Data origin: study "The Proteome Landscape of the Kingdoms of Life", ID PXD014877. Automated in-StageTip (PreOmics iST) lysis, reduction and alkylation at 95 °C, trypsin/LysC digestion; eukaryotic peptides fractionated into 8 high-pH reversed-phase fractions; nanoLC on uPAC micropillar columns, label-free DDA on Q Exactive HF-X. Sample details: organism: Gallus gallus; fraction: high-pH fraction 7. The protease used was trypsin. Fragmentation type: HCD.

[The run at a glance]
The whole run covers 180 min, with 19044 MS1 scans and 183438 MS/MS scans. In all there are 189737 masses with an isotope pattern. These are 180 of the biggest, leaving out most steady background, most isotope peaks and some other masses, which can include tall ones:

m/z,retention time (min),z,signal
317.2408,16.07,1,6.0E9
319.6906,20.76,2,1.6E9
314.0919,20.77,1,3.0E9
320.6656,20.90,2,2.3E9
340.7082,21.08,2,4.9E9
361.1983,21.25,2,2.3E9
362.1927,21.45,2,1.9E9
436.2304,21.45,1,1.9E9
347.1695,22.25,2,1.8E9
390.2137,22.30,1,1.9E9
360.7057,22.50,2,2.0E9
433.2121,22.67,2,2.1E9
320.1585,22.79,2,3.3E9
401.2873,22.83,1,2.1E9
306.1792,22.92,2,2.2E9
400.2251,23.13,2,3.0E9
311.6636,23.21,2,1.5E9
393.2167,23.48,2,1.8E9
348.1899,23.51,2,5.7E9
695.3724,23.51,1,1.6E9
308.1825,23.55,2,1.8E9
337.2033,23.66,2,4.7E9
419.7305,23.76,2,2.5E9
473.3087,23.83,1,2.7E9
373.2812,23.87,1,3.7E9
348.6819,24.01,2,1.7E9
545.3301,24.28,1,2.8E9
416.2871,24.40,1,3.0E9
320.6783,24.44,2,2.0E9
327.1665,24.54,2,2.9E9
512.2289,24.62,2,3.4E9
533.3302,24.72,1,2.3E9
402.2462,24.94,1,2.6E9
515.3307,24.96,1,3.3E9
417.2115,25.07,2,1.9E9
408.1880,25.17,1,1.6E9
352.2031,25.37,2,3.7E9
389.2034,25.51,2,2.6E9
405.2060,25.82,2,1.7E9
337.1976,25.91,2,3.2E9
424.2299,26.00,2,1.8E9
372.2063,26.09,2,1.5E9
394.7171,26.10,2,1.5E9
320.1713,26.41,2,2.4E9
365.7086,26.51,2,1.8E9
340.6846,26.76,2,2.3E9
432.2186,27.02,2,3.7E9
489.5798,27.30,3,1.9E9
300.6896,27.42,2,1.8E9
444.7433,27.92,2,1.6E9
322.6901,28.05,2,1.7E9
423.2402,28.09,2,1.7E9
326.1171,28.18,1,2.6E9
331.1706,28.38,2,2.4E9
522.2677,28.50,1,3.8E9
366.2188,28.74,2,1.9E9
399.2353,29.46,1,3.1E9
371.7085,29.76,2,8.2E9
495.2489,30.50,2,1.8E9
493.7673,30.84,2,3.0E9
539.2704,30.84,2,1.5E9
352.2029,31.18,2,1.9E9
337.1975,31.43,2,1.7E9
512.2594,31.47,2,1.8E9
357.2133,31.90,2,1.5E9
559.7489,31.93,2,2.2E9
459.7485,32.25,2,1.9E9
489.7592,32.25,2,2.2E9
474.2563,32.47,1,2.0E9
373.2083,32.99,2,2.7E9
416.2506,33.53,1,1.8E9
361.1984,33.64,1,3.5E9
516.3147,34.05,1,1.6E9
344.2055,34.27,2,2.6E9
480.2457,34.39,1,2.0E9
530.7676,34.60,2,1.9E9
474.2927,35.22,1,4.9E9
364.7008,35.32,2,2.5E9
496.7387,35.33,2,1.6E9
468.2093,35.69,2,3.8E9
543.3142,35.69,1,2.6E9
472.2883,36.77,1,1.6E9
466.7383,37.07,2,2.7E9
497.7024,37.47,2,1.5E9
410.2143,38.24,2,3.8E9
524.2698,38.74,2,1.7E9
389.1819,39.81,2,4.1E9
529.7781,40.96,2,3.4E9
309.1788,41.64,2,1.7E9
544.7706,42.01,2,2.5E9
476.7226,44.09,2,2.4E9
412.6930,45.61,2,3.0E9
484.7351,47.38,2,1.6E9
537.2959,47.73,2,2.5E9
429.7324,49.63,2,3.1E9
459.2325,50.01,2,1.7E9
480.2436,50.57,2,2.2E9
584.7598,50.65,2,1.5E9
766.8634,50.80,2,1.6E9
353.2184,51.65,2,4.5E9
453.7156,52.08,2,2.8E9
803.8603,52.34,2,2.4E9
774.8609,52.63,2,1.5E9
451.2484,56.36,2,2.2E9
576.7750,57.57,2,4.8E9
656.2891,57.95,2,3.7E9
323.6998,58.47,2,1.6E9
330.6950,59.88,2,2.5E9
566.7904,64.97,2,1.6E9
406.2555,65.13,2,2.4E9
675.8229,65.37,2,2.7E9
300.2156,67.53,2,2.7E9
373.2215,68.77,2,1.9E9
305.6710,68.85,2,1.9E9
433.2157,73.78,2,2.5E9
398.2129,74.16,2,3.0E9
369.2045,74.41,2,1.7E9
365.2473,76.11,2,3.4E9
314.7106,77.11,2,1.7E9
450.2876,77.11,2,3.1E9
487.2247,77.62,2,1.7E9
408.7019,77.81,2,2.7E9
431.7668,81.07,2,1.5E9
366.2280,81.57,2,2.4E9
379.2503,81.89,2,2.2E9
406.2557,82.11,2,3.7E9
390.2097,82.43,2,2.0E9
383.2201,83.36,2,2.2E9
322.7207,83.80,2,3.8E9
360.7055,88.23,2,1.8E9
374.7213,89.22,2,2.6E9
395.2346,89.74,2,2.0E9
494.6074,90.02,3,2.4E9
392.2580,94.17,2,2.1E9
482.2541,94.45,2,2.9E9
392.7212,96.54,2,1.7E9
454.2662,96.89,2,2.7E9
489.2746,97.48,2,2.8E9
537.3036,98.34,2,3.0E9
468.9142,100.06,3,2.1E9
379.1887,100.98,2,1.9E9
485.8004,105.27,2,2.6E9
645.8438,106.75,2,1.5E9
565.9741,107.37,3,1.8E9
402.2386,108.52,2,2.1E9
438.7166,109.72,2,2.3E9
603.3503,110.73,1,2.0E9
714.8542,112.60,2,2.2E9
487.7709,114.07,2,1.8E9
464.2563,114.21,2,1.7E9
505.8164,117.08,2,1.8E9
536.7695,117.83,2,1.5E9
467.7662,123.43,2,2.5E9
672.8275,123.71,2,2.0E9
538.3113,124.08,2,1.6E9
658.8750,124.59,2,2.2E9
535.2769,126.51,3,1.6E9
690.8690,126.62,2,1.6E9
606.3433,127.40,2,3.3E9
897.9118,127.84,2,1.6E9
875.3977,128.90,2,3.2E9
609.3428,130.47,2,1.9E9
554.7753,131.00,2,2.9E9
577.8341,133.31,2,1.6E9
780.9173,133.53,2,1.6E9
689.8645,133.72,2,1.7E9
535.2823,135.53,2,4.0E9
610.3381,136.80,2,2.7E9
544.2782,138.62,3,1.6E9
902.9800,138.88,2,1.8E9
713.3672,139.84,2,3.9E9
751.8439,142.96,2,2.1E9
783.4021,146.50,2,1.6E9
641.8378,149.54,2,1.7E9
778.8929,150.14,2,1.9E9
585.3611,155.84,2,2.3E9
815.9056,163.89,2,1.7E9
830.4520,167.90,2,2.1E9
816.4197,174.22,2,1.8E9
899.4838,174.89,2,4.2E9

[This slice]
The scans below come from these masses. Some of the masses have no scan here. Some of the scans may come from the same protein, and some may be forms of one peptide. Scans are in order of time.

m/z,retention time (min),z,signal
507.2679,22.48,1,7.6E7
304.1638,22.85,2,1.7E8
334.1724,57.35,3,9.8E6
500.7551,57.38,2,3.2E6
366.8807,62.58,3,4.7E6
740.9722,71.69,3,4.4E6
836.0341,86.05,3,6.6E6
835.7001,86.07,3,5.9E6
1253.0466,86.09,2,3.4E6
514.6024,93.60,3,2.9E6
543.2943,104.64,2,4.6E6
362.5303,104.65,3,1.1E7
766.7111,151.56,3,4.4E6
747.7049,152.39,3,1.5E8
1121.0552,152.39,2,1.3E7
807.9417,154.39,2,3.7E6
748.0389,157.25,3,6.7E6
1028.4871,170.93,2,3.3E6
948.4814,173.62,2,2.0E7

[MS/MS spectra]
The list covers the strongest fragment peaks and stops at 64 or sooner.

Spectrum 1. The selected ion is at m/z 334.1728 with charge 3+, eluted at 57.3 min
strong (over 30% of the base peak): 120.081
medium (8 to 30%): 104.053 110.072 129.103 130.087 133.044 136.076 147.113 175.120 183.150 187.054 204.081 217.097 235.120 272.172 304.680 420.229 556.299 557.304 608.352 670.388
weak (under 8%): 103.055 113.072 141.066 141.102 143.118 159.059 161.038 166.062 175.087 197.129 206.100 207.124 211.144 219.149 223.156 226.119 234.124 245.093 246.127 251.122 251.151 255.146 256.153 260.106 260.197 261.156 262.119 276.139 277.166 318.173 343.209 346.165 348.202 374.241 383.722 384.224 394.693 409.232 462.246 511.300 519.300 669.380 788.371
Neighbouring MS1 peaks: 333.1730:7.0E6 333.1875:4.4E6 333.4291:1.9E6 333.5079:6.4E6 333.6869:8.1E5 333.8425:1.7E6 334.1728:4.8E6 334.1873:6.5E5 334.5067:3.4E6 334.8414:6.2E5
Candidates:
#1 MFNPHLNK (confidence 0.90)
Protein: VGLL4 protein (RCJMB04_23f9, Q5ZIV2)
Peak identities: 104.053: imm. M, 110.072: imm. H, 120.081: imm. F, 129.103: y1-H2O, 130.087: y1-NH3, 147.113: y1, 251.122: a2, 256.153: y4(2+), 261.156: y2, 304.680: y5(2+), 348.202: internal-PHL, 374.241: y3, 462.246: internal-NPHL, 511.300: y4, 608.352: y5

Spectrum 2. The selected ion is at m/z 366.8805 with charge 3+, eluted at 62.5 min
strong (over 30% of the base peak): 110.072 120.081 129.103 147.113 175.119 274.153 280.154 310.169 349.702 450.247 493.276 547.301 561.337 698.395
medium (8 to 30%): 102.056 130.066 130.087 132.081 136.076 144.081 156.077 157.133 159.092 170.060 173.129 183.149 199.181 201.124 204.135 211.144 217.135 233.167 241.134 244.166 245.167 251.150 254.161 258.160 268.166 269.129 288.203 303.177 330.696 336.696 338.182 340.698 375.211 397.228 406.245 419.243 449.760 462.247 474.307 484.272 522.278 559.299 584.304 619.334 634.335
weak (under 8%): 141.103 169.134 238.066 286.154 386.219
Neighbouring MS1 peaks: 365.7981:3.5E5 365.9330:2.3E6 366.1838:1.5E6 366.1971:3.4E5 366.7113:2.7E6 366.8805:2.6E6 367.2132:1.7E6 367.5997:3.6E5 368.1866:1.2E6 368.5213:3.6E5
Candidates:
#1 LSSLHSSVLR (confidence 0.99)
Protein: Phosphatidylinositol transfer protein membrane associated 2 (PITPNM2, A0A8V1A0J4)
Peak identities: 110.072: imm. H, 173.129: a2, 175.119: y1, 201.124: b2, 288.203: y2, 338.182: internal-SLH, 340.698: y6-H2O(2+), 349.702: y6(2+), 406.245: y7(2+), 449.760: y8(2+), 474.307: y4, 484.272: y9-H2O(2+), 493.276: y9(2+), 561.337: y5, 698.395: y6

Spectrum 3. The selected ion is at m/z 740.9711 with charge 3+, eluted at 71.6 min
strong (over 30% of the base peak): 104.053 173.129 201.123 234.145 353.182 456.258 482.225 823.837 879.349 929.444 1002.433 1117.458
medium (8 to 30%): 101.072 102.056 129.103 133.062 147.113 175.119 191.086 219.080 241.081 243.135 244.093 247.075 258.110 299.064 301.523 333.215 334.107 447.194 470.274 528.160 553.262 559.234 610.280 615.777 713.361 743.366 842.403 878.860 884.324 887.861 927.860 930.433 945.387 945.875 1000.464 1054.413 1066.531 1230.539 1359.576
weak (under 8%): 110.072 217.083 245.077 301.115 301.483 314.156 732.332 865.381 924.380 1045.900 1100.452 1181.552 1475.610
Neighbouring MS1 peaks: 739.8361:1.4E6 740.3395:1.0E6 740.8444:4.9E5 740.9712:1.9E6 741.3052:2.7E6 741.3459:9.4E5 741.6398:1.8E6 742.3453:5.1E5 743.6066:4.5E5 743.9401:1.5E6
Candidates:
#1 LSMDQGDDEIDC(+57.02)ENEHVSK (confidence 0.99)
Protein: VGLL4 protein (RCJMB04_23f9, Q5ZIV2)
Peak identities: 101.072: imm. Q, 102.056: imm. E, 104.053: imm. M, 110.072: imm. H, 129.103: y1-H2O, 147.113: y1, 173.129: a2, 191.086: internal-SM-CO, 201.123: b2, 217.083: internal-DE-CO, 219.080: internal-SM, 234.145: y2, 243.135: internal-EI, 244.093: internal-DQ, 245.077: internal-DE, 247.075: internal-MD, 301.115: internal-DQG, 314.156: b3-H2O, 333.215: y3, 334.107: internal-SMD, 447.194: b4, 470.274: y4, 559.234: y9(2+), 615.777: y10(2+), 713.361: y6, 823.837: y14(2+), 842.403: y7, 878.860: y15-H2O(2+), 879.349: y15-NH3(2+), 887.861: y15(2+), 945.387: y16(2+), 1002.433: y8, 1045.900: y18-NH3(2+), 1054.413: y18(2+), 1117.458: y9, 1230.539: y10, 1359.576: y11

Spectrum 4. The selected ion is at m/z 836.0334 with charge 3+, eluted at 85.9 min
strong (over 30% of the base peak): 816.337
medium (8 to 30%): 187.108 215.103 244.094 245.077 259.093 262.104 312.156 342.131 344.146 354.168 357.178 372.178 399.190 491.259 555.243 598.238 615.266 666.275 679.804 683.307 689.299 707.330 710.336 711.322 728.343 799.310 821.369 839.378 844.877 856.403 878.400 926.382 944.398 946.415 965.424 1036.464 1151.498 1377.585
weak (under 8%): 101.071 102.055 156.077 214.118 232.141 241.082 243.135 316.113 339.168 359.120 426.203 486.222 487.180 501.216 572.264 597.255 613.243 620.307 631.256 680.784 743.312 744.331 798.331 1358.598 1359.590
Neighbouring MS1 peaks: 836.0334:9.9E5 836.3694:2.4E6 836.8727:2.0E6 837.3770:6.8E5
Candidates:
#1 DVEADTVSPVDPEDASGNSETASGR with an M+1 precursor (confidence 0.99)
Protein: Phosphatidylinositol transfer protein membrane associated 2 (PITPNM2, A0A8V1A0J4)
Peak identities: 102.055: imm. E, 187.108: a2, 215.103: b2, 232.141: y2, 312.156: internal-PVD, 316.113: internal-EAD, 342.131: internal-DPE, 344.146: b3, 354.168: y7(2+), 399.190: internal-SPVD, 491.259: y5, 613.243: b6-H2O, 620.307: y6, 631.256: b6, 680.784: y14-NH3(2+), 689.299: y14(2+), 707.330: y7, 821.369: y8, 844.877: y17(2+), 878.400: y9, 965.424: y10, 1036.464: y11, 1151.498: y12, 1359.590: y14-H2O, 1377.585: y14

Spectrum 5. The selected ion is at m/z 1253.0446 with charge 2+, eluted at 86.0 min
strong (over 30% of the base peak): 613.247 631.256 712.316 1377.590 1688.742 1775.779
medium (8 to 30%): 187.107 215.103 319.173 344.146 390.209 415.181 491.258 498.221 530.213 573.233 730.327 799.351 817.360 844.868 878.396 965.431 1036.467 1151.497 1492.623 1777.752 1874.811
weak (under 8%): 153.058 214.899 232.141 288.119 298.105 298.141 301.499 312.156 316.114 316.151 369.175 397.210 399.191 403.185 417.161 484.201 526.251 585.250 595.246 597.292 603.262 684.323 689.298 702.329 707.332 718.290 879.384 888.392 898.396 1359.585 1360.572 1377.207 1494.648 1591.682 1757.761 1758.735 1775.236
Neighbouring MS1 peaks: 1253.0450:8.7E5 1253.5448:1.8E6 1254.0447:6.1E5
Candidates:
#1 DVEADTVSPVDPEDASGNSETASGR (confidence 0.99)
Protein: Phosphatidylinositol transfer protein membrane associated 2 (PITPNM2, A0A8V1A0J4)
Peak identities: 187.107: a2, 215.103: b2, 232.141: y2, 288.119: internal-ADT, 298.105: internal-EAD-H2O, 312.156: internal-PVD, 316.114: internal-EAD, 316.151: a3, 319.173: y3, 344.146: b3, 390.209: y4, 399.191: internal-SPVD, 403.185: internal-DTVS, 415.181: b4, 417.161: internal-EADT, 491.258: y5, 530.213: b5, 603.262: a6, 613.247: b6-H2O, 631.256: b6, 689.298: y14(2+), 702.329: a7, 707.332: y7, 712.316: b7-H2O, 730.327: b7, 799.351: b8-H2O, 817.360: b8, 844.868: y17(2+), 878.396: y9, 879.384: y18-H2O(2+), 888.392: y18(2+), 965.431: y10, 1036.467: y11, 1151.497: y12, 1359.585: y14-H2O, 1360.572: y14-NH3, 1377.590: y14, 1492.623: y15, 1591.682: y16, 1688.742: y17, 1757.761: y18-H2O, 1758.735: y18-NH3, 1775.779: y18

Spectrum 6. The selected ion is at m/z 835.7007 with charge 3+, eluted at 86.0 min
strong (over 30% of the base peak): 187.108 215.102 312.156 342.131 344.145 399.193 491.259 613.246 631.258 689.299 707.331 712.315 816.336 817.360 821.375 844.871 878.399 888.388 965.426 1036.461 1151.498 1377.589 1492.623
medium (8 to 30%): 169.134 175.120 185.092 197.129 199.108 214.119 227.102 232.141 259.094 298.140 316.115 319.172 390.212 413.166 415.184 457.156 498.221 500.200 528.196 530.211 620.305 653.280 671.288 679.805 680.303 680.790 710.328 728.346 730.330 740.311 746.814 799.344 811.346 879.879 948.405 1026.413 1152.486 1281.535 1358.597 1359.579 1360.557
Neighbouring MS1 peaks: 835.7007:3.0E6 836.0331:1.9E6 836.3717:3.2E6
Same neutral mass as scan 5, at another charge and at about the same time. The peaks in common include scan 5's y10, y11, y12, y14, y14(2+), y15, y17(2+) and y18(2+).
Candidates:
#1 DVEADTVSPVDPEDASGNSETASGR (confidence 0.99)
Protein: Phosphatidylinositol transfer protein membrane associated 2 (PITPNM2, A0A8V1A0J4)
Peak identities: 169.134: internal-PV-CO, 175.120: y1, 185.092: internal-SP, 187.108: a2, 197.129: internal-PV, 199.108: internal-PE-CO, 215.102: b2, 227.102: internal-PE, 232.141: y2, 312.156: internal-PVD, 316.115: internal-EAD, 319.172: y3, 342.131: internal-DPE, 344.145: b3, 390.212: y4, 413.166: internal-PEDA, 415.184: b4, 457.156: internal-DPED, 491.259: y5, 500.200: internal-PEDAS, 530.211: b5, 613.246: b6-H2O, 620.305: y6, 631.258: b6, 653.280: internal-PVDPED, 680.790: y14-NH3(2+), 689.299: y14(2+), 707.331: y7, 712.315: b7-H2O, 730.330: b7, 746.814: y15(2+), 799.344: b8-H2O, 817.360: b8, 821.375: y8, 844.871: y17(2+), 878.399: y9, 879.879: y18-NH3(2+), 888.388: y18(2+), 948.405: y10-NH3, 965.426: y10, 1036.461: y11, 1151.498: y12, 1359.579: y14-H2O, 1360.557: y14-NH3, 1377.589: y14, 1492.623: y15

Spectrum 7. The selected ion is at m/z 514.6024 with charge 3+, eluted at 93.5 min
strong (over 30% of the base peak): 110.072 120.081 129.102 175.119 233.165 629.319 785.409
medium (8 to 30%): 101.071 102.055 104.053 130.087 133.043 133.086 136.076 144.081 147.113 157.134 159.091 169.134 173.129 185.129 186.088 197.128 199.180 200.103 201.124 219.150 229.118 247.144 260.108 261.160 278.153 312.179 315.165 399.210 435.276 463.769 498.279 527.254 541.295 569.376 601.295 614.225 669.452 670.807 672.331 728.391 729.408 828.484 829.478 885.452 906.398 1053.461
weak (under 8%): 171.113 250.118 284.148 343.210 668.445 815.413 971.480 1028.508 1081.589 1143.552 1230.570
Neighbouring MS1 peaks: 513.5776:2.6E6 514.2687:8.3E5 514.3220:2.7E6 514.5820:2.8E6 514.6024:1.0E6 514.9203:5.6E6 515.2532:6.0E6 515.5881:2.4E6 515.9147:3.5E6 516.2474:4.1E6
Candidates:
#1 MQSLPVSSALTNHR with an M+1 precursor (confidence 0.55)
#2 none of these (confidence 0.45)
Protein: VGLL4 protein (RCJMB04_23f9, Q5ZIV2), if the peptide is right
Peak identities: 101.071: imm. Q, 104.053: imm. M, 110.072: imm. H, 175.119: y1, 260.108: b2, 312.179: y2, 541.295: y10(2+), 885.452: y8, 1081.589: y10

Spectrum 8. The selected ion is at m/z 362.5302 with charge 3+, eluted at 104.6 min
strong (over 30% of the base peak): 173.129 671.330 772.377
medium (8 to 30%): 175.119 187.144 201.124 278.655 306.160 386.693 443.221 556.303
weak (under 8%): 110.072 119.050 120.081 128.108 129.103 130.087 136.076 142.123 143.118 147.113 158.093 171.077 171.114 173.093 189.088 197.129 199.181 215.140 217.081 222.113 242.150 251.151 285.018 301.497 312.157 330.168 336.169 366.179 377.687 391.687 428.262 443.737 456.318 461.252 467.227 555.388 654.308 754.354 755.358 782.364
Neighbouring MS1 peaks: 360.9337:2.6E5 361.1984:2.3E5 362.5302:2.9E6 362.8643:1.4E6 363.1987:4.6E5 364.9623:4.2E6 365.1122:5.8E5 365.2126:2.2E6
Candidates:
#1 SLITDLHMR (confidence 0.99)
Protein: Phosphatidylinositol transfer protein membrane associated 2 (PITPNM2, A0A8V1A0J4)
Peak identities: 110.072: imm. H, 158.093: y1-NH3, 173.129: a2, 175.119: y1, 187.144: internal-IT-CO, 189.088: internal-TD-CO, 197.129: internal-IT-H2O, 201.124: b2, 215.140: internal-IT, 217.081: internal-TD, 222.113: y3(2+), 251.151: internal-LH, 278.655: y4(2+), 306.160: y2, 312.157: internal-ITD-H2O, 330.168: internal-ITD, 336.169: y5(2+), 366.179: internal-DLH, 377.687: y6-H2O(2+), 386.693: y6(2+), 443.221: y3, 467.227: internal-TDLH, 556.303: y4, 654.308: y5-NH3, 671.330: y5, 755.358: y6-NH3, 772.377: y6

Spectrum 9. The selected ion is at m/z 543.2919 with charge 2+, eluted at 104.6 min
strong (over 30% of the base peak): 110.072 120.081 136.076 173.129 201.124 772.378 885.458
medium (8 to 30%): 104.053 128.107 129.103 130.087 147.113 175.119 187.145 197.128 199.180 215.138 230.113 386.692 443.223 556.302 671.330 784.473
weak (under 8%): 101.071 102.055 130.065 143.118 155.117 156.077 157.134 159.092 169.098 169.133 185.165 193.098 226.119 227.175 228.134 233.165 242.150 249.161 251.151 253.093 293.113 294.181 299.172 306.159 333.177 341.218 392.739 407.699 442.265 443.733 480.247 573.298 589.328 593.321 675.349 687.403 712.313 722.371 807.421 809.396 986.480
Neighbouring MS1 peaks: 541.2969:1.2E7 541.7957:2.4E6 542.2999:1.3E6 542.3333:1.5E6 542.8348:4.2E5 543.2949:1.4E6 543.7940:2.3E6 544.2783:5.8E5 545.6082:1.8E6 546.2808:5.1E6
The same neutral mass as scan 8, in a different charge state and at about the same time. Shared peaks include scan 8's b2, y1, y2, y3, y4, y5, y6 and y6(2+).
Candidates:
#1 SLITDLHMR (confidence 0.99)
Protein: Phosphatidylinositol transfer protein membrane associated 2 (PITPNM2, A0A8V1A0J4)
Peak identities: 104.053: imm. M, 110.072: imm. H, 173.129: a2, 175.119: y1, 187.145: internal-IT-CO, 197.128: internal-IT-H2O, 199.180: internal-LI-CO, 201.124: b2, 215.138: internal-IT, 227.175: internal-LI, 251.151: internal-LH, 306.159: y2, 386.692: y6(2+), 443.223: y3, 556.302: y4, 671.330: y5, 772.378: y6, 885.458: y7

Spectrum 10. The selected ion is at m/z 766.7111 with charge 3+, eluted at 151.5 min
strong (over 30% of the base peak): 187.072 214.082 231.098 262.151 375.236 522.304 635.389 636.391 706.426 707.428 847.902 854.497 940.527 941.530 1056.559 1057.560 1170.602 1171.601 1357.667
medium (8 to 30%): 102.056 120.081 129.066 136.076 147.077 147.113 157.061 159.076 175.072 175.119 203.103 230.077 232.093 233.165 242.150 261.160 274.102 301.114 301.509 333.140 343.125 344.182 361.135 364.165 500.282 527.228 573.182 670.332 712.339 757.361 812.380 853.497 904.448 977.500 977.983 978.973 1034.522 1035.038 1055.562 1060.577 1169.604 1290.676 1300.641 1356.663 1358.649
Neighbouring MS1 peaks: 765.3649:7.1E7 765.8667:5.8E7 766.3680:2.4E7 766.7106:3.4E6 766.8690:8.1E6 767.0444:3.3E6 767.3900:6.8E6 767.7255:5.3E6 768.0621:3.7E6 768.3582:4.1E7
Candidates:
#1 TELFIAAEGIH(+57.02)TGQFVYC(+57.02)GK (confidence 0.35)
#2 none of these (confidence 0.65)
Protein: Large ribosomal subunit protein uL2 (RPL8, F1NIX0), if the peptide is right
Peak identities: 102.056: imm. E, 120.081: imm. F, 136.076: imm. Y, 147.113: y1, 203.103: a2, 231.098: b2, 344.182: b3, 364.165: y3, 527.228: y4, 712.339: y12(2+), 812.380: y14(2+), 847.902: y15(2+), 904.448: y16(2+), 977.983: y17(2+), 1034.522: y18(2+)

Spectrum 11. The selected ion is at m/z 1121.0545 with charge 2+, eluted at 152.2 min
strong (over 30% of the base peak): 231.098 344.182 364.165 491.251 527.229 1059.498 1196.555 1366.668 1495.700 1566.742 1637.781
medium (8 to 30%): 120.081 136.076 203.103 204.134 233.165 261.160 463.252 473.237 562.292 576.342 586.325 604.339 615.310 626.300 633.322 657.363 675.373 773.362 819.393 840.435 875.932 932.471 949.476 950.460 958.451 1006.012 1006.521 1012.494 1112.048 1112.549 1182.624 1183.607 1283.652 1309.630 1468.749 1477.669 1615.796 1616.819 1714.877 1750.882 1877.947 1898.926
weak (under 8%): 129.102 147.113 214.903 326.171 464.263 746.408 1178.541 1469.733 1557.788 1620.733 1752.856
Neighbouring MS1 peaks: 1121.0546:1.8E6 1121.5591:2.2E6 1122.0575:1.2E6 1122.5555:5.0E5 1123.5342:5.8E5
Candidates:
#1 TELFIAAEGIHTGQFVYC(+57.02)GK (confidence 0.99)
Protein: Large ribosomal subunit protein uL2 (RPL8, F1NIX0)
Peak identities: 120.081: imm. F, 129.102: y1-H2O, 136.076: imm. Y, 147.113: y1, 203.103: a2, 204.134: y2, 231.098: b2, 233.165: internal-LF-CO, 261.160: internal-LF, 326.171: b3-H2O, 344.182: b3, 364.165: y3, 463.252: a4, 473.237: b4-H2O, 491.251: b4, 527.229: y4, 576.342: a5, 586.325: b5-H2O, 604.339: b5, 626.300: y5, 633.322: b12-H2O(2+), 657.363: b6-H2O, 675.373: b6, 746.408: b7, 773.362: y6, 819.393: y15(2+), 875.932: y16(2+), 932.471: b9, 949.476: y17(2+), 958.451: y8, 1006.012: y18(2+), 1006.521: y18(2+) iso1, 1059.498: y9, 1112.048: p-H2O(2+), 1112.549: p-NH3(2+), 1178.541: y10-H2O, 1182.624: b11, 1196.555: y10, 1283.652: b12, 1309.630: y11, 1366.668: y12, 1468.749: b14, 1495.700: y13, 1566.742: y14, 1615.796: b15, 1620.733: y15-NH3, 1637.781: y15, 1714.877: b16, 1750.882: y16, 1877.947: b17

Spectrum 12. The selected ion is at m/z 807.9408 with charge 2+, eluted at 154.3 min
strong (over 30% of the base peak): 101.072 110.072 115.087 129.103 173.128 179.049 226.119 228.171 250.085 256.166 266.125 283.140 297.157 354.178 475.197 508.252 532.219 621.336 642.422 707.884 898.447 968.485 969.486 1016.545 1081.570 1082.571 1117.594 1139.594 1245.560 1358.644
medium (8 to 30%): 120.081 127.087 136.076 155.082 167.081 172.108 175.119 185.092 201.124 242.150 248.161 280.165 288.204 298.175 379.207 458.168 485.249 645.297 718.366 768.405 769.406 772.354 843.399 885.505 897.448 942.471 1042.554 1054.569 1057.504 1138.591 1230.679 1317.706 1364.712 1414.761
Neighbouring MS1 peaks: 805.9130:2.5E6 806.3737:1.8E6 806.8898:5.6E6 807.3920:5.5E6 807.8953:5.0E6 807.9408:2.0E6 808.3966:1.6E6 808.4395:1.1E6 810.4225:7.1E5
Candidates:
#1 SIPSLTMDQPLALTK (confidence 0.99)
Protein: VGLL4 protein (RCJMB04_23f9, Q5ZIV2)
Peak identities: 101.072: imm. Q, 129.103: y1-H2O, 173.128: a2, 201.124: b2, 248.161: y2, 280.165: b3-H2O, 298.175: b3, 642.422: y6, 707.884: y13(2+), 885.505: y8, 1016.545: y9, 1117.594: y10, 1230.679: y11, 1317.706: y12, 1414.761: y13

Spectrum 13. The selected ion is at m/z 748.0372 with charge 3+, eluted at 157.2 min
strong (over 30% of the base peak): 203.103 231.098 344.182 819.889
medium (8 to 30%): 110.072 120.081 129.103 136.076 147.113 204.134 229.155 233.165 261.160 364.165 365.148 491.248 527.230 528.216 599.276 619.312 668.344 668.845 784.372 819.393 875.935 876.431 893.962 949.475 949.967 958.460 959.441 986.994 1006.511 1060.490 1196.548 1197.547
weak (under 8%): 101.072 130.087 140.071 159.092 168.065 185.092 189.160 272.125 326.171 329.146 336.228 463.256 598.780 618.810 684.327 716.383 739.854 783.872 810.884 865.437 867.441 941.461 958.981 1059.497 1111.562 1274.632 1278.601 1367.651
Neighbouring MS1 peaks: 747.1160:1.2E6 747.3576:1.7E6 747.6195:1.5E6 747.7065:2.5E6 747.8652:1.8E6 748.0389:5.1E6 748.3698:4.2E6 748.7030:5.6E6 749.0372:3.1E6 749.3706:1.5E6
Compared with scan 11, the neutral mass is about 1.00 Da heavier. The peaks in common include that scan's b2, b3, b4, y1, y2, y3 and y4. Moved by the same mass, divided by the ion's charge: that scan's y8 to 959.441, y9 to 1060.490, y10 to 1197.547, y12 to 1367.651, y15(2+) to 819.889.
Candidates:
#1 TELFIAAEGIHTGQ(+0.98)FVYC(+57.02)GK (confidence 0.85)
#2 none of these (confidence 0.15)
Protein: Large ribosomal subunit protein uL2 (RPL8, F1NIX0)
Peak identities: 110.072: imm. H, 120.081: imm. F, 129.103: y1-H2O, 130.087: y1-NH3, 136.076: imm. Y, 147.113: y1, 203.103: a2, 204.134: y2, 231.098: b2, 233.165: internal-LF-CO, 261.160: internal-LF, 272.125: internal-AAE, 326.171: b3-H2O, 329.146: internal-AAEG, 344.182: b3, 364.165: y3, 463.256: a4, 491.248: b4, 527.230: y4, 599.276: y10(2+), 684.327: y12(2+), 739.854: y13-H2O(2+), 784.372: y14(2+), 810.884: y15-H2O(2+), 819.889: y15(2+), 867.441: y16-H2O(2+), 876.431: y16(2+), 941.461: y17-NH3(2+), 949.967: y17(2+), 959.441: y8, 1006.511: y18(2+), 1060.490: y9, 1197.547: y10, 1367.651: y12

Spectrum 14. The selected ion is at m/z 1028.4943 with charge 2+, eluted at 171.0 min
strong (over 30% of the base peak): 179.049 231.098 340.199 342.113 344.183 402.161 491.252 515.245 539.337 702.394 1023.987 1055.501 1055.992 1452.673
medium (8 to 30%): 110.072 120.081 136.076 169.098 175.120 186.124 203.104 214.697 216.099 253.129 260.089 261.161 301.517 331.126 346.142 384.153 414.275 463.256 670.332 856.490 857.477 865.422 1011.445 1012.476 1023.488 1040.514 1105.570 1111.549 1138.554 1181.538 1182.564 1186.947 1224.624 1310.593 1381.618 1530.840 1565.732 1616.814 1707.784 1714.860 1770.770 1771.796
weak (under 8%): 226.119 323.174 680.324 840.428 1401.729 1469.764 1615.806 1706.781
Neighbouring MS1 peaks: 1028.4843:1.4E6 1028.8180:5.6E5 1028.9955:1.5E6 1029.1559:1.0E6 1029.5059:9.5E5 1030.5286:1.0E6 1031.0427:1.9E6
Compared with scan 11, the neutral mass is about 185.12 Da lighter. Shared peaks include that scan's b2, b3, b4, b15 and b16. Moved by the same mass: that scan's y3 to 179.049 (y1 here), y4 to 342.113 (y2 here), y10 to 1011.445 (y8 here), y12 to 1181.538 (y10 here), y13 to 1310.593 (y11 here).
Candidates:
#1 TELFIAAEGIHTGQFVYC(+57.02) (confidence 0.99)
Protein: Large ribosomal subunit protein uL2 (RPL8, F1NIX0)
Peak identities: 110.072: imm. H, 120.081: imm. F, 136.076: imm. Y, 179.049: y1, 203.104: a2, 231.098: b2, 261.161: internal-LF, 342.113: y2, 344.183: b3, 463.256: a4, 491.252: b4, 1011.445: y8, 1181.538: y10, 1310.593: y11, 1381.618: y12, 1452.673: y13, 1565.732: y14, 1615.806: b15, 1714.860: b16

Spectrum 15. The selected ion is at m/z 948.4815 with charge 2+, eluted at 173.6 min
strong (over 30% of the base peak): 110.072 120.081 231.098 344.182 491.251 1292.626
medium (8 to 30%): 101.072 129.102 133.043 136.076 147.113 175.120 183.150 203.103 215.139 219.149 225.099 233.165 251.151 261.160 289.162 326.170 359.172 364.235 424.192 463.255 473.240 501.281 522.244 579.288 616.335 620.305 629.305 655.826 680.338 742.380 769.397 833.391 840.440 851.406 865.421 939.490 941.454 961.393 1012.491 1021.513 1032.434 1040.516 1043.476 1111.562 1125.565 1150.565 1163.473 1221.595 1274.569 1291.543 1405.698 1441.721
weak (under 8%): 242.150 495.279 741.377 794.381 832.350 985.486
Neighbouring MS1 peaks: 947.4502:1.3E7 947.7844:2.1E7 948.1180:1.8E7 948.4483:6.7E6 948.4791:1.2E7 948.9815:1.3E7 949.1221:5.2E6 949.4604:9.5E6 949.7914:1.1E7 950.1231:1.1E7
Compared with scan 14, the neutral mass is about 160.03 Da lighter. The peaks in common include that scan's b2, b3 and b4. Shifted by that mass: that scan's y8 to 851.406 (y7 here), y10 to 1021.513 (y9 here), y11 to 1150.565 (y10 here), y12 to 1221.595 (y11 here), y13 to 1292.626 (y12 here).
Candidates:
#1 TELFIAAEGIHTGQFVY (confidence 0.99)
Protein: Large ribosomal subunit protein uL2 (RPL8, F1NIX0)
Peak identities: 101.072: imm. Q, 110.072: imm. H, 120.081: imm. F, 136.076: imm. Y, 203.103: a2, 231.098: b2, 233.165: internal-LF-CO, 251.151: internal-IH, 261.160: internal-LF, 326.170: b3-H2O, 344.182: b3, 424.192: internal-HTGQ, 463.255: a4, 473.240: b4-H2O, 491.251: b4, 833.391: y7-H2O, 851.406: y7, 1021.513: y9, 1150.565: y10, 1221.595: y11, 1292.626: y12

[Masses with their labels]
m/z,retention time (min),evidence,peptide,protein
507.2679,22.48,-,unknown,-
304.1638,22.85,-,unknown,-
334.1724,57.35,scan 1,MFNPHLNK,VGLL4 protein (Q5ZIV2)
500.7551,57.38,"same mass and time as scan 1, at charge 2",MFNPHLNK,VGLL4 protein (Q5ZIV2)
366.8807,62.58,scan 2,LSSLHSSVLR,PITPNM2
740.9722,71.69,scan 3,LSMDQGDDEIDC(+57.02)ENEHVSK,VGLL4 protein (Q5ZIV2)
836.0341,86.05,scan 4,DVEADTVSPVDPEDASGNSETASGR with an M+1 precursor,PITPNM2
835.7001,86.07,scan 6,DVEADTVSPVDPEDASGNSETASGR,PITPNM2
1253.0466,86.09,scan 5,DVEADTVSPVDPEDASGNSETASGR,PITPNM2
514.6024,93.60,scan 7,MQSLPVSSALTNHR with an M+1 precursor (uncertain),"VGLL4 protein (Q5ZIV2), if the peptide is right"
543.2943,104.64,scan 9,SLITDLHMR,PITPNM2
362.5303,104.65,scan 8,SLITDLHMR,PITPNM2
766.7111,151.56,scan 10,TELFIAAEGIH(+57.02)TGQFVYC(+57.02)GK (only a guess),"RPL8, if the peptide is right"
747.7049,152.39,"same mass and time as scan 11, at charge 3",TELFIAAEGIHTGQFVYC(+57.02)GK,RPL8
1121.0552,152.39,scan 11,TELFIAAEGIHTGQFVYC(+57.02)GK,RPL8
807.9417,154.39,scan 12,SIPSLTMDQPLALTK,VGLL4 protein (Q5ZIV2)
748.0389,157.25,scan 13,TELFIAAEGIHTGQ(+0.98)FVYC(+57.02)GK,RPL8
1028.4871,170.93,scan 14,TELFIAAEGIHTGQFVYC(+57.02),RPL8
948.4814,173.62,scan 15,TELFIAAEGIHTGQFVY,RPL8

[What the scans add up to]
- Scans 1, 3 and 12: 3 peptides of VGLL4 protein (RCJMB04_23f9, Q5ZIV2). These scans cover residues 64-82, 86-93 and 130-144 of its 295 residues. Scan 7 may belong here too.
- Scans 2, 4, 5, 6, 8 and 9: 3 peptides of Phosphatidylinositol transfer protein membrane associated 2 (PITPNM2, A0A8V1A0J4). These scans cover residues 281-305, 669-678 and 1244-1252 of its 1405 residues.
- Scans 11, 13, 14 and 15: 3 peptides of Large ribosomal subunit protein uL2 (RPL8, F1NIX0). These scans cover residues 73-92 of its 257 residues. Scan 10 may belong here too.